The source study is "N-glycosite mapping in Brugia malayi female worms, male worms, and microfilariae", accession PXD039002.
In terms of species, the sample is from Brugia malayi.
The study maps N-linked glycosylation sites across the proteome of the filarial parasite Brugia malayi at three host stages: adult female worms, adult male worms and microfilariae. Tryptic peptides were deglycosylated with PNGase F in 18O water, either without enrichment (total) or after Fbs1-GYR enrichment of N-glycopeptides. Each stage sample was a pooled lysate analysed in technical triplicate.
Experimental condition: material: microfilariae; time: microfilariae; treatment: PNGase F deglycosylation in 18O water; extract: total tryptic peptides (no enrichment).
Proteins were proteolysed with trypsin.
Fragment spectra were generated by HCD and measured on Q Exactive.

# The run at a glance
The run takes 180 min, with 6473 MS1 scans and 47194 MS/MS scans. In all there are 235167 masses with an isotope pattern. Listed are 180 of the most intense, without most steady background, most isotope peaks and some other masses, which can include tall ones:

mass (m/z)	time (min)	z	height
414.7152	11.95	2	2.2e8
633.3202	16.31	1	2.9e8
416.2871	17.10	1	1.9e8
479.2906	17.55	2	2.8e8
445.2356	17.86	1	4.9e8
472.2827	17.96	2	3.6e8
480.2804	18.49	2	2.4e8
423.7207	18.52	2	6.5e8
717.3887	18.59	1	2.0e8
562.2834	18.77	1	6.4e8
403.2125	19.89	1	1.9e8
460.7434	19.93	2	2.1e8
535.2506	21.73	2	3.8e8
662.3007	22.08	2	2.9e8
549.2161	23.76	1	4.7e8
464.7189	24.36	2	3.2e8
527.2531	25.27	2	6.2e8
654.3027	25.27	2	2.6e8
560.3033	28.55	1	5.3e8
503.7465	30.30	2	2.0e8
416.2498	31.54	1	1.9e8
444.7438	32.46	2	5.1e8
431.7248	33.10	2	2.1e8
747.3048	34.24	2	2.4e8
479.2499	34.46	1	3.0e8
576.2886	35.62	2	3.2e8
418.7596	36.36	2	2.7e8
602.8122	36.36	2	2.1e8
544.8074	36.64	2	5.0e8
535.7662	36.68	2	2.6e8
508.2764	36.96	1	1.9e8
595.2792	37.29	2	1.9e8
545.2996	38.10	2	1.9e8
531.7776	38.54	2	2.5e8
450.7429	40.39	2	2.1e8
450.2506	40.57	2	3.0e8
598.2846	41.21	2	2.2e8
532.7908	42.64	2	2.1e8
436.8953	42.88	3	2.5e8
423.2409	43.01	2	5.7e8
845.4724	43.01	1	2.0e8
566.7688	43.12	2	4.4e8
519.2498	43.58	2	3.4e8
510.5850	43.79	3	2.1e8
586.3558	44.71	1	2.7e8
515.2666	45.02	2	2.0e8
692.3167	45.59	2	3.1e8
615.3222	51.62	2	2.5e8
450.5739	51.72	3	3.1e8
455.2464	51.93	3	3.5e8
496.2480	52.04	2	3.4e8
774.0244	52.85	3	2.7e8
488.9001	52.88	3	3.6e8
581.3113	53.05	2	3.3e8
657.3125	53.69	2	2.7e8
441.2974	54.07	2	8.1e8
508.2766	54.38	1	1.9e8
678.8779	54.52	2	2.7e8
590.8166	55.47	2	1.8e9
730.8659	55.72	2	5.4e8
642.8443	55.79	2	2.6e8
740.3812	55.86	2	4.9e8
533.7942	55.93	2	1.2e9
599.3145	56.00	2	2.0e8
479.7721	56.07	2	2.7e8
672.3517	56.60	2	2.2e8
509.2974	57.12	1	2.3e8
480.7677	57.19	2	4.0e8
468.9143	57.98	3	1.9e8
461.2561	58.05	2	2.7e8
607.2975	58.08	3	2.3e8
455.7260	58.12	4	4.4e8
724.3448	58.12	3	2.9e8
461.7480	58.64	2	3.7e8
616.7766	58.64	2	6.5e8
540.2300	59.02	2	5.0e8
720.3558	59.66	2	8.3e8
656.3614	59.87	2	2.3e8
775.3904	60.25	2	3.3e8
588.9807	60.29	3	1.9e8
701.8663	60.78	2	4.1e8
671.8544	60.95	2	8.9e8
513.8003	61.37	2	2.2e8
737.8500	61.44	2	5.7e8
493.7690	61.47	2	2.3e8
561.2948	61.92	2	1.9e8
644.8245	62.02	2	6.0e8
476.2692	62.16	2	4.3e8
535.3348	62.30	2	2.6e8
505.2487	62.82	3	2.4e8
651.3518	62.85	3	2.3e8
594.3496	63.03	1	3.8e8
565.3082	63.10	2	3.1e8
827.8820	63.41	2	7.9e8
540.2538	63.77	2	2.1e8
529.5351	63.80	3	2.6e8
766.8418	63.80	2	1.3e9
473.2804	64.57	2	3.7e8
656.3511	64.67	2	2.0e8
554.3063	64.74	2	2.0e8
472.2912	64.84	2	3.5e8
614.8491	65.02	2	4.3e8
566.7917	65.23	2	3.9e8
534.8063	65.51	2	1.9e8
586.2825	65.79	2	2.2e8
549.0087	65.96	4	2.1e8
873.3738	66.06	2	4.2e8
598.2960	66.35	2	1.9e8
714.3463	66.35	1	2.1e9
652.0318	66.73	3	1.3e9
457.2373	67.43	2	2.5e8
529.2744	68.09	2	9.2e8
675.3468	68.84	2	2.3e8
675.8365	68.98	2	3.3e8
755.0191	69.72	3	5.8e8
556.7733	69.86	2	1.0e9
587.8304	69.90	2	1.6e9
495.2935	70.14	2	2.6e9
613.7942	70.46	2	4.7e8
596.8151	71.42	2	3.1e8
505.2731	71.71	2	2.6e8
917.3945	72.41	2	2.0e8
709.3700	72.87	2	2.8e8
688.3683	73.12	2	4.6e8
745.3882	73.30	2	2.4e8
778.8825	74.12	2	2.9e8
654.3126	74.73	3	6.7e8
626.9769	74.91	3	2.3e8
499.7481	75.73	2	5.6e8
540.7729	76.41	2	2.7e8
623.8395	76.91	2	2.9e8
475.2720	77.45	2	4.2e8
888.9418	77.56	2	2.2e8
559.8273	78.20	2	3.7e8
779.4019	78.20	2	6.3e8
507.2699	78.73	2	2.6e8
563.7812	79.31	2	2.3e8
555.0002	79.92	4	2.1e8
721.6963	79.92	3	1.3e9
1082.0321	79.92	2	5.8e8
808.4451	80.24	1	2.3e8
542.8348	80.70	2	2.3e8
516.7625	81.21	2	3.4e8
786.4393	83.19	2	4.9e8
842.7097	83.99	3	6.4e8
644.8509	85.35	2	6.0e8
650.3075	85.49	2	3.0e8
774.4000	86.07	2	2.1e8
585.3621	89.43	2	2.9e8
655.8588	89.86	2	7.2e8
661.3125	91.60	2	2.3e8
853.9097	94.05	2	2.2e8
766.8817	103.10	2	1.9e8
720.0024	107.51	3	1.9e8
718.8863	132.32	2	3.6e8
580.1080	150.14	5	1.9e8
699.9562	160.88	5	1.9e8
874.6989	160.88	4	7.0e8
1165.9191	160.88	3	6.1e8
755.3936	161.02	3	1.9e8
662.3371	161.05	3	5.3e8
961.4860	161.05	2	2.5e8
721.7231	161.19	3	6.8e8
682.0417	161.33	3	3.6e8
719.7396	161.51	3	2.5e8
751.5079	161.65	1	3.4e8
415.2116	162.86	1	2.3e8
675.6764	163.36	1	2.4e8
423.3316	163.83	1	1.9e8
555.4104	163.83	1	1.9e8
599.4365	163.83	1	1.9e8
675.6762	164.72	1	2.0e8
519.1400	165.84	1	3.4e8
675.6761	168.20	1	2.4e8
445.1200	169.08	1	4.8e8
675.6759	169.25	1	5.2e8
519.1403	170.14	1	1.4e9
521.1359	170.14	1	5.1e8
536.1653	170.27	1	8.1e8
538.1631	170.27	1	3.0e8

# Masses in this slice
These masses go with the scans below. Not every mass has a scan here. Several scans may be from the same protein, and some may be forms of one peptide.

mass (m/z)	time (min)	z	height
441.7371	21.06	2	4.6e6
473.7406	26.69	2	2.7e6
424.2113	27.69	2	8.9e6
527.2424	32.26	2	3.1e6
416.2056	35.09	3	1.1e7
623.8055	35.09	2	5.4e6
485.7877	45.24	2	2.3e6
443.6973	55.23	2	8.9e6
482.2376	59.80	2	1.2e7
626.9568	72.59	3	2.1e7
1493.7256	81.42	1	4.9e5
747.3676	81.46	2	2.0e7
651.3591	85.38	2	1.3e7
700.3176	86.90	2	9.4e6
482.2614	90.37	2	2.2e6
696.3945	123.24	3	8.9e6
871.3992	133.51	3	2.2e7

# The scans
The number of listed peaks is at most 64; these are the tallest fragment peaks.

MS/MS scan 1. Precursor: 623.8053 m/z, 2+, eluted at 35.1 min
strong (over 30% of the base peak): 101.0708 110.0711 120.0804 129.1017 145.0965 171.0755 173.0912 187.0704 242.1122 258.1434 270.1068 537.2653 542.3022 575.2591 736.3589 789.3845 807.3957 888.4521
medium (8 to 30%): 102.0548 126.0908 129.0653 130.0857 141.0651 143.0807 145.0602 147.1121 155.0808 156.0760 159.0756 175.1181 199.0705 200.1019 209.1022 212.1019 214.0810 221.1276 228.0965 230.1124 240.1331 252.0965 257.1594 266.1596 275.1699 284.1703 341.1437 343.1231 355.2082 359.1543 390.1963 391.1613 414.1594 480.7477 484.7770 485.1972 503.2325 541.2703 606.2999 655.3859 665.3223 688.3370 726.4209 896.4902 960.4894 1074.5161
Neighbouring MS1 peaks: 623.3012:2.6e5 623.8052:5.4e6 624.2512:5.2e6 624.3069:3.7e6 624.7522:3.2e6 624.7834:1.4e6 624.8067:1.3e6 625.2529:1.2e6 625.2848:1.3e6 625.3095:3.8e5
Proposed peptide: TAGEVTFADAHK 0.99
Protein: Serine/arginine-rich splicing factor 5 (Bm6124, A0A4E9FP68)
Marked peaks: a2 (145.0965) | immonium H (110.0711) | b2 (173.0912) | y7 (789.3845) | y1-H2O (129.1017) | immonium F (120.0804) | y8 (888.4521) | b3 (230.1124) | y1 (147.1121) | y10 (1074.5161) | y1-NH3 (130.0857) | y2 (284.1703) | y6 (688.3370) | b2-H2O (155.0808) | b4 (359.1543) | y2-H2O (266.1596) | immonium E (102.0548) | y3 (355.2082) | b4-H2O (341.1437) | y5 (541.2703) | b3-H2O (212.1019)

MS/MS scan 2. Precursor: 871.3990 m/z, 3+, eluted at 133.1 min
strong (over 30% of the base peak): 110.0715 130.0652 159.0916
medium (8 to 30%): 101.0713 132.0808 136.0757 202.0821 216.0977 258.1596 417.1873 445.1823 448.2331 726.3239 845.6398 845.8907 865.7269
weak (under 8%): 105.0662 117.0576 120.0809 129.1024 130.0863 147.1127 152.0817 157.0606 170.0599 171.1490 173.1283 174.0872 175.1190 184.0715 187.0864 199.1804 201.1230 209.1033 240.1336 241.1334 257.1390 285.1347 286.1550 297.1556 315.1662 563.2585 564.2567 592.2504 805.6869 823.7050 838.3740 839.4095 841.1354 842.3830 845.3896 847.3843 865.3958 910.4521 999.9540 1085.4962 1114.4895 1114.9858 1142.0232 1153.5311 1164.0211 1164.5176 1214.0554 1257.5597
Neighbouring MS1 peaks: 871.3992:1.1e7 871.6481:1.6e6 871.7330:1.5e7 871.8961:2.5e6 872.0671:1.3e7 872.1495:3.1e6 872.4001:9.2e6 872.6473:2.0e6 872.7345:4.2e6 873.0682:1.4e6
Proposed peptide: unknown

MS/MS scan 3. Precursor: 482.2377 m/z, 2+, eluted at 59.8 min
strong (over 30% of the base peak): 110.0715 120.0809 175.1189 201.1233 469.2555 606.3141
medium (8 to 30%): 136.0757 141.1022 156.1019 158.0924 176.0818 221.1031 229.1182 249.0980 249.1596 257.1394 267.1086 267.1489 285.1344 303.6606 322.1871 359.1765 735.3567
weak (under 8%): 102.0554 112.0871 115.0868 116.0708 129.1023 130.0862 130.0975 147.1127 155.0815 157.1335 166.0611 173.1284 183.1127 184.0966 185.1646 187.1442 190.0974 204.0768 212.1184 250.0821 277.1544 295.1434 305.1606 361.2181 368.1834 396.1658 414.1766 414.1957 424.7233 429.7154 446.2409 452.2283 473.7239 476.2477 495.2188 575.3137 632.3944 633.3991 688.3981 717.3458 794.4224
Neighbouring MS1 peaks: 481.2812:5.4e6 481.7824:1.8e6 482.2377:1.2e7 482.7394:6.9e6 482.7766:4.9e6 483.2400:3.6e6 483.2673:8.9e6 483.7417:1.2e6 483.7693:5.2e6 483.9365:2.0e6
Proposed peptide: DIEHFFR 0.99
Protein: Serine/arginine-rich splicing factor 5 (Bm6124, A0A4E9FP68)
Marked peaks: a2 (201.1233) | immonium H (110.0715) | immonium F (120.0809) | y3 (469.2555) | y1 (175.1189) | y4 (606.3141) | y5 (735.3567) | int EH-H2O (249.0980) | y4²⁺ (303.6606) | int EH (267.1086) | y2 (322.1871) | int HF (285.1344) | int FF-CO (267.1489) | y5-H2O²⁺ (359.1765) | y1-NH3 (158.0924) | b2 (229.1182) | int HF-CO (257.1394) | y2-NH3 (305.1606) | immonium E (102.0554) | int EHF (414.1766) | y5-H2O (717.3458) | y5²⁺ (368.1834) | int EHF-H2O (396.1658) | y3-NH3 (452.2283) | immonium R-NH3 (112.0871) | b4 (495.2188) | y6²⁺ (424.7233) | precursor-NH3²⁺ (473.7239) | int FF (295.1434)
Probable co-eluting peptide: YLIVDVSR/2 at m/z 482.78, with b2 (277.1544) | y3 (361.2181) | y4 (476.2477) | y5 (575.3137) | y6 (688.3981)

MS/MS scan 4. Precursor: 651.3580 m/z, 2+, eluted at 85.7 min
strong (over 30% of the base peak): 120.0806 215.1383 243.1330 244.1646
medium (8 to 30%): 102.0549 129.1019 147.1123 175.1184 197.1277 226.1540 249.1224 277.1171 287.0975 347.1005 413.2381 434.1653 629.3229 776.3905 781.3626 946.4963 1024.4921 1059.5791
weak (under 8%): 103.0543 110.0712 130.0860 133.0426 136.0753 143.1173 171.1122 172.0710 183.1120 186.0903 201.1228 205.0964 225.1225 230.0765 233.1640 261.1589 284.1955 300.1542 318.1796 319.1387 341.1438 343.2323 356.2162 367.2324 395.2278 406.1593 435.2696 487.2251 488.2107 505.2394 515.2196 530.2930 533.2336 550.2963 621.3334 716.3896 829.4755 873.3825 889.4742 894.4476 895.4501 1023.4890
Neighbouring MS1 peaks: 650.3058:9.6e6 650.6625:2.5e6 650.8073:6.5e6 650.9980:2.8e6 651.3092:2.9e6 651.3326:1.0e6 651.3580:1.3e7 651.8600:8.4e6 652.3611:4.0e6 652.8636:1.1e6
Proposed peptide: IEIGLFGNDVPK 0.99
Protein: Peptidyl-prolyl cis-trans isomerase (bma-cyn-5, A0A0J9XM43)
Marked peaks: immonium F (120.0806) | a2 (215.1383) | b2 (243.1330) | y2 (244.1646) | y7 (776.3905) | y9 (946.4963) | y10 (1059.5791) | y6 (629.3229) | immonium E (102.0549) | int FGND (434.1653) | y1-H2O (129.1019) | y1 (147.1123) | int GND (287.0975) | int VP (197.1277) | b4 (413.2381) | y2-H2O (226.1540) | int IG (171.1122) | y10²⁺ (530.2930) | int IG-CO (143.1173) | int IGL (284.1955) | y1-NH3 (130.0860) | y8 (889.4742) | b2-H2O (225.1225) | int EIG (300.1542) | int LF-CO (233.1640) | int ND (230.0765) | int FGN (319.1387) | y3 (343.2323) | int GN (172.0710) | b3 (356.2162) | int GLF (318.1796) | int FG (205.0964) | int LF (261.1589) | b4-H2O (395.2278)

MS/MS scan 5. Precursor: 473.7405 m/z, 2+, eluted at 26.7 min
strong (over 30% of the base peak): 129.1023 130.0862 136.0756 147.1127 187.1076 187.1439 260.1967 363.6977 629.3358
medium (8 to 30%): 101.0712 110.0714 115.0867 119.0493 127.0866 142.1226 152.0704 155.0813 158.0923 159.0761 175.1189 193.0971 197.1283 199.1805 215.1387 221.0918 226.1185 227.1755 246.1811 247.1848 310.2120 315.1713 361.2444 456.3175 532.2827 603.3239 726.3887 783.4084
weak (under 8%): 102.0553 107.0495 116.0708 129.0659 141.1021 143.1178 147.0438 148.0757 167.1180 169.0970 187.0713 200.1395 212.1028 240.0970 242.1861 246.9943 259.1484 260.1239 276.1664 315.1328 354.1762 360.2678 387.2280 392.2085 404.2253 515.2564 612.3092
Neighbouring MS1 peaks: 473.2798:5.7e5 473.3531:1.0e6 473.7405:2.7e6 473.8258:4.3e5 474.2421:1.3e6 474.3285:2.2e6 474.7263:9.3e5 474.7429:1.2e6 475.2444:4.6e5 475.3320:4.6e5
Proposed peptide: YGPPQQTR 0.99
Protein: Serine/arginine-rich splicing factor 5 (Bm6124, A0A4E9FP68)
Marked peaks: y6²⁺ (363.6977) | y5 (629.3358) | immonium Y (136.0756) | y5²⁺ (315.1713) | y1 (175.1189) | y6 (726.3887) | y7 (783.4084) | y4 (532.2827) | immonium Q (101.0712) | y1-NH3 (158.0923) | a2 (193.0971) | b2 (221.0918) | y3 (404.2253) | y7²⁺ (392.2085) | y2 (276.1664) | y4-NH3 (515.2564) | int PQQ (354.1762) | y5-NH3 (612.3092)

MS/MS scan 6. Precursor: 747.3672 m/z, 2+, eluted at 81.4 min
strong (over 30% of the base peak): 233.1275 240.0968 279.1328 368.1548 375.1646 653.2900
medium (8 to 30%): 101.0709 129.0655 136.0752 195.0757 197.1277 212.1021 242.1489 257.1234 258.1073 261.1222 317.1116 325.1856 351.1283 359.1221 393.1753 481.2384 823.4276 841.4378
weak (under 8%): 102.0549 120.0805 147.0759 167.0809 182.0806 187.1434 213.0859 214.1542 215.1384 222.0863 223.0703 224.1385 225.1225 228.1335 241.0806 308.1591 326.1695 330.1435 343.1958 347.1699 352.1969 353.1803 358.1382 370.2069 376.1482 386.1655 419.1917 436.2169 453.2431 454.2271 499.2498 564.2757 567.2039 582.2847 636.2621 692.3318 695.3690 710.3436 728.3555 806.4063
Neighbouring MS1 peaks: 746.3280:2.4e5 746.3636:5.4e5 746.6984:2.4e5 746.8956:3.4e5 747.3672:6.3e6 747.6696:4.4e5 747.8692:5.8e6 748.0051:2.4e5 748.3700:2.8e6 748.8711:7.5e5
Proposed peptide: EQQLQTLPYNPY 0.99
Protein: Uncharacterized protein (Bm2837, A0A4E9FJF8)
Marked peaks: y2 (279.1328) | y3-H2O (375.1646) | b2-H2O (240.0968) | y5 (653.2900) | b3-H2O (368.1548) | y2-H2O (261.1222) | immonium Y (136.0752) | immonium Q (101.0709) | int NP (212.1021) | y3 (393.1753) | b7 (841.4378) | int QQ (257.1234) | b7-H2O (823.4276) | b2 (258.1073) | int LQT-H2O (325.1856) | int TL-H2O (197.1277) | b4-H2O (481.2384) | int QL (242.1489) | b3 (386.1655) | b6-H2O (710.3436) | int QQL (370.2069) | a1 (102.0549) | y3-NH3 (376.1482) | b6 (728.3555) | int TL (215.1384) | b4 (499.2498) | int TL-CO (187.1434) | y5-NH3 (636.2621) | b2-NH3 (241.0806) | y1 (182.0806) | int QL-CO (214.1542) | int LQT (343.1958)

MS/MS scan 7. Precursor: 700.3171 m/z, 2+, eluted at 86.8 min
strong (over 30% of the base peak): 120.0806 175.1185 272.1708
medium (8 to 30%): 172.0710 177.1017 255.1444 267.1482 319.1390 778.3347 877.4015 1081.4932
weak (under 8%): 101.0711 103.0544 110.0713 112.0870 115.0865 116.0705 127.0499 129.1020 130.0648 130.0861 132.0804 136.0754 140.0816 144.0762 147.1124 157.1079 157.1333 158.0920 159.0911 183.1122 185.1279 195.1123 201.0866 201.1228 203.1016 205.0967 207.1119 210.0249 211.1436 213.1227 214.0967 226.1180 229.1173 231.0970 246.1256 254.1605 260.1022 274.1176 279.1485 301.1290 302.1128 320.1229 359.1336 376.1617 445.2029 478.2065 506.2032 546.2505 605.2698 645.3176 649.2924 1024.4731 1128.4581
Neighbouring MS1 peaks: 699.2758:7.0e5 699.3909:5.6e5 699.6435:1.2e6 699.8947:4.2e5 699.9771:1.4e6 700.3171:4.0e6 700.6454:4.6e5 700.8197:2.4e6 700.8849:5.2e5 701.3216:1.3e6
Proposed peptide: NGFGFVEFDDPR 0.99
Protein: Serine/arginine-rich splicing factor 5 (Bm6124, A0A4E9FP68)
Marked peaks: y2 (272.1708) | immonium F (120.0806) | y1 (175.1185) | b2 (172.0710) | b3 (319.1390) | y9 (1081.4932) | y7 (877.4015) | y2-NH3 (255.1444) | y6 (778.3347) | int GF-CO (177.1017) | y1-NH3 (158.0920) | a2 (144.0762) | int GF (205.0967) | b3-NH3 (302.1128) | y5 (649.2924) | y2-H2O (254.1605) | int VE-CO (201.1228) | b4 (376.1617) | b4-NH3 (359.1336) | immonium R-NH3 (112.0870) | b5-NH3 (506.2032) | b3-H2O (301.1290) | int VE (229.1173) | y8 (1024.4731) | b10 (1128.4581) | y1-H2O (157.1079) | b6-NH3 (605.2698)

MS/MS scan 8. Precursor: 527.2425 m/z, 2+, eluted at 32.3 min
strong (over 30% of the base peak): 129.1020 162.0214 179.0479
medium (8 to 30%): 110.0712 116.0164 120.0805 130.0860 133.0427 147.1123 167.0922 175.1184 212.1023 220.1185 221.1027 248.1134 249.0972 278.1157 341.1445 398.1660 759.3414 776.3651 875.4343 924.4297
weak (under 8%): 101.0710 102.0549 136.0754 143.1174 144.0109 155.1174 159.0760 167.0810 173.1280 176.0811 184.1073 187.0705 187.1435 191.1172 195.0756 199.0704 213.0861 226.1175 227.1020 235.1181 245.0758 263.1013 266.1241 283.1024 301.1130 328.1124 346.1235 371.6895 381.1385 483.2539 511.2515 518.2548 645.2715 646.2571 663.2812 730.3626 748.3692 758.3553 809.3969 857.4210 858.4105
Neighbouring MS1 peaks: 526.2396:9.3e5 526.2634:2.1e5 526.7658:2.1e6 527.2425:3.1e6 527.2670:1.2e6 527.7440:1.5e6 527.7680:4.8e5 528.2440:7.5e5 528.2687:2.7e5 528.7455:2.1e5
Proposed peptide: QHPNEGIVC(cam) 0.99
Protein: Serine/arginine-rich splicing factor 5 (Bm6124, A0A4E9FP68)
Marked peaks: y1 (179.0479) | immonium C(cam) (133.0427) | y2 (278.1157) | b2-NH3 (249.0972) | immonium H (110.0712) | b7 (776.3651) | int PN (212.1023) | int PNEG (398.1660) | b2-H2O (248.1134) | b8 (875.4343) | int PNE (341.1445) | b7-NH3 (759.3414) | b7-H2O (758.3553) | b2 (266.1241) | b6 (663.2812) | int PNEGI (511.2515) | int NEG (301.1130) | immonium E (102.0549) | a1 (101.0710) | b8-NH3 (858.4105) | int NEG-H2O (283.1024) | b6-H2O (645.2715) | int EG-CO (159.0760) | b6-NH3 (646.2571) | int EG (187.0705) | b8-H2O (857.4210) | int PN-CO (184.1073) | a7 (748.3692) | int HP (235.1181)

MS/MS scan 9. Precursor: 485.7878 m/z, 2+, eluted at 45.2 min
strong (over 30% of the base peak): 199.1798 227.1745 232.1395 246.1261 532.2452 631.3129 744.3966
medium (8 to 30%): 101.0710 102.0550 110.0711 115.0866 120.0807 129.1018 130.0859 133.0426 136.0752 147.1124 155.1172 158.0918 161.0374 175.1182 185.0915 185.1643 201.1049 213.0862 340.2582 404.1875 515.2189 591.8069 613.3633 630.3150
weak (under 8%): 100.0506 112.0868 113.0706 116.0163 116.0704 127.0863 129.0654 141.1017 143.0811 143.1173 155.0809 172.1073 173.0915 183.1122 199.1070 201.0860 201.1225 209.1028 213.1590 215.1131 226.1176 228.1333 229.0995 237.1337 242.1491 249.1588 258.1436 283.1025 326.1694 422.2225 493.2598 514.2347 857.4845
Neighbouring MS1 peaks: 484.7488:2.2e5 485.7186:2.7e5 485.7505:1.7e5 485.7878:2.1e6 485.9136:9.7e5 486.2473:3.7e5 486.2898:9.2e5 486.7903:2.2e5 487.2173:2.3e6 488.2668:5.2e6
Proposed peptide: IILVQGDGR 0.99
Protein: Protein-L-isoaspartate O-methyltransferase (bma-pcm-1.3, A0A0H5S6Z9)
Marked peaks: a2 (199.1798) | y7 (744.3966) | b2 (227.1745) | y2 (232.1395) | y6 (631.3129) | y5 (532.2452) | int LV-CO (185.1643) | y1-NH3 (158.0918) | y4 (404.1875) | y1 (175.1182) | y5-NH3 (515.2189) | b3 (340.2582) | immonium Q (101.0710) | int LV (213.1590) | y8 (857.4845) | y2-NH3 (215.1131) | y5-H2O (514.2347) | immonium R-NH3 (112.0868) | int VQ (228.1333)

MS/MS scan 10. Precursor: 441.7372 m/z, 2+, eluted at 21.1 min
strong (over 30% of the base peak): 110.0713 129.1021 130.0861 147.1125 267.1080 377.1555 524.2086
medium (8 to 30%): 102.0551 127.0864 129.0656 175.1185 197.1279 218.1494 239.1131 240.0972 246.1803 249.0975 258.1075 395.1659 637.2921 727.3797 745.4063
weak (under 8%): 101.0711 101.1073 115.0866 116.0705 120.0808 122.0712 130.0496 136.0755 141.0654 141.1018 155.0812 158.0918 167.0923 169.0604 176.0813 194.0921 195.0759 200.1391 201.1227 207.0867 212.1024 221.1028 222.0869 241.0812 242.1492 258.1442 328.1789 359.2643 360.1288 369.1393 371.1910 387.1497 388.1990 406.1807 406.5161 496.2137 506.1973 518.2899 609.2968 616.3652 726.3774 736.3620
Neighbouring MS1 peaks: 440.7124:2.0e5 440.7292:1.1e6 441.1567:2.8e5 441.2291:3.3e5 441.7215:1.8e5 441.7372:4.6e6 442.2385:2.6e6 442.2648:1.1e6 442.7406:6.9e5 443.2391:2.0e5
Proposed peptide: HEQEIVK 0.99
Protein: BMA-PFD-1 (bma-pfd-1, A0A0J9Y8N6)
Marked peaks: immonium H (110.0713) | y1-H2O (129.1021) | y1-NH3 (130.0861) | y1 (147.1125) | b4 (524.2086) | b2 (267.1080) | b3-H2O (377.1555) | int EQ-H2O (240.0972) | b5 (637.2921) | a2 (239.1131) | b2-H2O (249.0975) | y2 (246.1803) | y6 (745.4063) | b3 (395.1659) | immonium E (102.0551) | int EQ (258.1075) | b6 (736.3620) | int EQE-H2O (369.1393) | a4 (496.2137) | int EQE (387.1497) | a5 (609.2968) | y5 (616.3652) | immonium Q (101.0711) | int QEI (371.1910) | b4-H2O (506.1973) | y3 (359.2643) | immonium K (101.1073)

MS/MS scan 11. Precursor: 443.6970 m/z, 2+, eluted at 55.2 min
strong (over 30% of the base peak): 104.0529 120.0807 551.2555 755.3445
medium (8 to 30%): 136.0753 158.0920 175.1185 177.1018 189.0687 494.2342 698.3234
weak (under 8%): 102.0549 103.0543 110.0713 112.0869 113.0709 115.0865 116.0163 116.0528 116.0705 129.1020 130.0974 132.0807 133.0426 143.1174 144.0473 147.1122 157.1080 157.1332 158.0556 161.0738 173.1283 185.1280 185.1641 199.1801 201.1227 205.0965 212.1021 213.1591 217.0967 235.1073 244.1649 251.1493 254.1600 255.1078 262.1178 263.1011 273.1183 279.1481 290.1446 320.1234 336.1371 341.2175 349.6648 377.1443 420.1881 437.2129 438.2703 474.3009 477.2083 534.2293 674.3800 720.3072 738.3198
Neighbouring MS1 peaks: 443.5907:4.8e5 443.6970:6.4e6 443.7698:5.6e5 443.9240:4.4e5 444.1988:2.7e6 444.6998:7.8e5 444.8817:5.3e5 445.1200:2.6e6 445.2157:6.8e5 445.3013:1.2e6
Proposed peptide: MGFGGFDR 0.99
Protein: Serine/arginine-rich splicing factor 5 (Bm6124, A0A4E9FP68)
Marked peaks: immonium F (120.0807) | y7 (755.3445) | y5 (551.2555) | immonium M (104.0529) | y1 (175.1185) | int GF-CO (177.1018) | y6 (698.3234) | b2 (189.0687) | y1-NH3 (158.0920) | y4 (494.2342) | int GF (205.0965) | y2-NH3 (273.1183) | int GFG (262.1178) | a2 (161.0738) | immonium R-NH3 (112.0869) | b3 (336.1371) | y6²⁺ (349.6648) | int FD (263.1011) | y5-NH3 (534.2293) | y3 (437.2129) | int FD-CO (235.1073) | y2 (290.1446) | y4-NH3 (477.2083) | y3-NH3 (420.1881) | y7-NH3 (738.3198) | int GGFD (377.1443) | int GFD (320.1234) | y1-H2O (157.1080)

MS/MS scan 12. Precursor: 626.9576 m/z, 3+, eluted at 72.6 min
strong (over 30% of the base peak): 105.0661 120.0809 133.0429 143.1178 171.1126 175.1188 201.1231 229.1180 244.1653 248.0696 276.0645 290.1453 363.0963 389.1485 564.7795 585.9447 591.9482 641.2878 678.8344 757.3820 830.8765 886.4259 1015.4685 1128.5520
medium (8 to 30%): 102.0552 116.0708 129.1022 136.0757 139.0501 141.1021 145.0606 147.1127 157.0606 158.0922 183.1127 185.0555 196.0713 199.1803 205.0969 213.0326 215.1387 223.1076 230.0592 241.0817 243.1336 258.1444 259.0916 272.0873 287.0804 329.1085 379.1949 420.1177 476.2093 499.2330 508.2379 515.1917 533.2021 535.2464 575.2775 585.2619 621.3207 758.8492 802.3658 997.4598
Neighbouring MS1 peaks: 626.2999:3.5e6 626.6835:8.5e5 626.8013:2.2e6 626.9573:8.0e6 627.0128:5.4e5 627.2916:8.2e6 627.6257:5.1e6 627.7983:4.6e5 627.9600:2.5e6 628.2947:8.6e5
Proposed peptide: no confident match

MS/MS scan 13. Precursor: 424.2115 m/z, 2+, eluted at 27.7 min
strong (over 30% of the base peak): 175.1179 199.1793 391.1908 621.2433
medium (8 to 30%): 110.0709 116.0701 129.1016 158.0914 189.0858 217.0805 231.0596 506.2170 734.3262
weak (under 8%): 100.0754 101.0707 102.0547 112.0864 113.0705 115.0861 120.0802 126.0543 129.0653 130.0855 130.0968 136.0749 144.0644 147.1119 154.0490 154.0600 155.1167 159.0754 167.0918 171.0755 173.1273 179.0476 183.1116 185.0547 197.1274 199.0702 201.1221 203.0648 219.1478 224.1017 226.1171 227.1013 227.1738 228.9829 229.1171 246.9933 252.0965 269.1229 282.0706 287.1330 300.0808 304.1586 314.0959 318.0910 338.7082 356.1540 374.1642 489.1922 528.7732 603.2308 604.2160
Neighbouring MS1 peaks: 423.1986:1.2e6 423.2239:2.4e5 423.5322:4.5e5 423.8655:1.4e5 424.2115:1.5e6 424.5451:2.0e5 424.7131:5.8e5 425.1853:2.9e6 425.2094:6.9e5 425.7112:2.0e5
Proposed peptide: LIDDSER 0.99
Protein: Serine/arginine-rich splicing factor 5 (Bm6124, A0A4E9FP68)
Marked peaks: y5 (621.2433) | a2 (199.1793) | y1 (175.1179) | y3 (391.1908) | y4 (506.2170) | y6 (734.3262) | y1-NH3 (158.0914) | int SE-CO (189.0858) | int SE (217.0805) | int DD (231.0596) | b2 (227.1738) | int DS-H2O (185.0547) | immonium E (102.0547) | immonium R-NH3 (112.0864) | int DS (203.0648) | int DDS-H2O (300.0808) | y2-NH3 (287.1330) | int SE-H2O (199.0702) | y3-NH3 (374.1642) | y5-NH3 (604.2160) | y5-H2O (603.2308) | y2 (304.1586) | int ID-CO (201.1221) | int DDS (318.0910) | y4-NH3 (489.1922) | int ID (229.1171)

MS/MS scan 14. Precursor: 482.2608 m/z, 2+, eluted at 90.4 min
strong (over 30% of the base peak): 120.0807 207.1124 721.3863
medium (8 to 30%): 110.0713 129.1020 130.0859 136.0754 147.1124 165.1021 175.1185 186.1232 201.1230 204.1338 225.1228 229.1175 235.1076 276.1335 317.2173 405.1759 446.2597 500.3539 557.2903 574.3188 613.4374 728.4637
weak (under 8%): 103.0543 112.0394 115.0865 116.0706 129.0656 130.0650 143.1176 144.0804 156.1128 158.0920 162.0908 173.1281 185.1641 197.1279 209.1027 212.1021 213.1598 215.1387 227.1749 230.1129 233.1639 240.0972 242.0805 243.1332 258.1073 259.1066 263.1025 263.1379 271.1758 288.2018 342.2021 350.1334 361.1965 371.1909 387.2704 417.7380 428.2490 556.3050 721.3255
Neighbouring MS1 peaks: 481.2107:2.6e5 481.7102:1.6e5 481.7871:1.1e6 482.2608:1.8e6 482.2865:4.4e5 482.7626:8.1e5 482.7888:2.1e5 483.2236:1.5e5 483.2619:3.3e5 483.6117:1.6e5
Proposed peptide: (ac)-SIFQEIGK 0.99
Protein: Bm1781 (Bm1781, A0A0H5SCP1)
Marked peaks: immonium F (120.0807) | y6 (721.3863) | y2 (204.1338) | int FQ (276.1335) | y1-H2O (129.1020) | b2-H2O (225.1228) | y3 (317.2173) | int FQE (405.1759) | y5-NH3 (557.2903) | y2-H2O (186.1232) | y5 (574.3188) | y1 (147.1124) | y1-NH3 (130.0859) | y4 (446.2597) | int QE (258.1073) | int QE-H2O (240.0972) | y7²⁺ (417.7380) | y5-H2O (556.3050) | int QEI (371.1909) | b2 (243.1332) | y6²⁺ (361.1965) | y4-H2O (428.2490) | a2 (215.1387) | int QE-CO (230.1129)
Probable co-eluting peptide: SFDLLVLR/2 at m/z 481.79, with y1 (175.1185) | b2 (235.1076) | y2 (288.2018) | b3 (350.1334) | y3 (387.2704) | y4 (500.3539) | y5 (613.4374) | y6 (728.4637)

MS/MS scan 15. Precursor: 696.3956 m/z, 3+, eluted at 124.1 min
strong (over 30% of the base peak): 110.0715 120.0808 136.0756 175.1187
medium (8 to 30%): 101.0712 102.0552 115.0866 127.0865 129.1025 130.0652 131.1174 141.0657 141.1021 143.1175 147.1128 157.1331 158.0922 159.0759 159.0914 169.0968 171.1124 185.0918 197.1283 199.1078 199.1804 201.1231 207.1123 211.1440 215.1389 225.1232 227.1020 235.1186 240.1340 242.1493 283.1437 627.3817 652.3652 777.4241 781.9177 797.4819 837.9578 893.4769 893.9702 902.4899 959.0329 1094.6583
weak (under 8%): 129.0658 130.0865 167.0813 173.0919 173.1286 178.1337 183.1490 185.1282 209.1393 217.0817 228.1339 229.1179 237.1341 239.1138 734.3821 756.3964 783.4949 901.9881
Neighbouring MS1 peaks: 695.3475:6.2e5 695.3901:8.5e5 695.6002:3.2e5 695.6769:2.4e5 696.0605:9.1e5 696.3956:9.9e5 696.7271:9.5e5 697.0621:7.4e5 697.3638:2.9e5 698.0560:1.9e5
Proposed peptide: no peptide assigned

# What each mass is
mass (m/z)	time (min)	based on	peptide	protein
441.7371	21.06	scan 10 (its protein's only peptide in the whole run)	HEQEIVK	bma-pfd-1 (rests on one peptide)
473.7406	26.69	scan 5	YGPPQQTR	Serine/arginine-rich splicing factor 5 (A0A4E9FP68)
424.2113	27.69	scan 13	LIDDSER	Serine/arginine-rich splicing factor 5 (A0A4E9FP68)
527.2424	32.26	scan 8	QHPNEGIVC(cam)	Serine/arginine-rich splicing factor 5 (A0A4E9FP68)
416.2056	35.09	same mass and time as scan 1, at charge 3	TAGEVTFADAHK	Serine/arginine-rich splicing factor 5 (A0A4E9FP68)
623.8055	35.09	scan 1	TAGEVTFADAHK	Serine/arginine-rich splicing factor 5 (A0A4E9FP68)
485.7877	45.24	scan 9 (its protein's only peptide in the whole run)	IILVQGDGR	bma-pcm-1.3 (rests on one peptide)
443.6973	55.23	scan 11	MGFGGFDR	Serine/arginine-rich splicing factor 5 (A0A4E9FP68)
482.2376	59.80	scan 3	DIEHFFR	Serine/arginine-rich splicing factor 5 (A0A4E9FP68)
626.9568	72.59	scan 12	unlabelled	-
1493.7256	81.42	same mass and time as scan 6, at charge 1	EQQLQTLPYNPY	Uncharacterized protein (A0A4E9FJF8)
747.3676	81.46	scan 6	EQQLQTLPYNPY	Uncharacterized protein (A0A4E9FJF8)
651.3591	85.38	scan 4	IEIGLFGNDVPK	bma-cyn-5
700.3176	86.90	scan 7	NGFGFVEFDDPR	Serine/arginine-rich splicing factor 5 (A0A4E9FP68)
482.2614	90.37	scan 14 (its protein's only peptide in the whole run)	(ac)-SIFQEIGK	Bm1781 (A0A0H5SCP1) (rests on one peptide)
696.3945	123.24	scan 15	unlabelled	-
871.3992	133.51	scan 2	unlabelled	-

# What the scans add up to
- Scans 1, 3, 5, 7, 8, 11 and 13: 7 peptides of Serine/arginine-rich splicing factor 5 (Bm6124, A0A4E9FP68). These scans cover residues 21-27, 39-50, 82-89, 101-108, 131-151 and 177-183 of its 289 residues.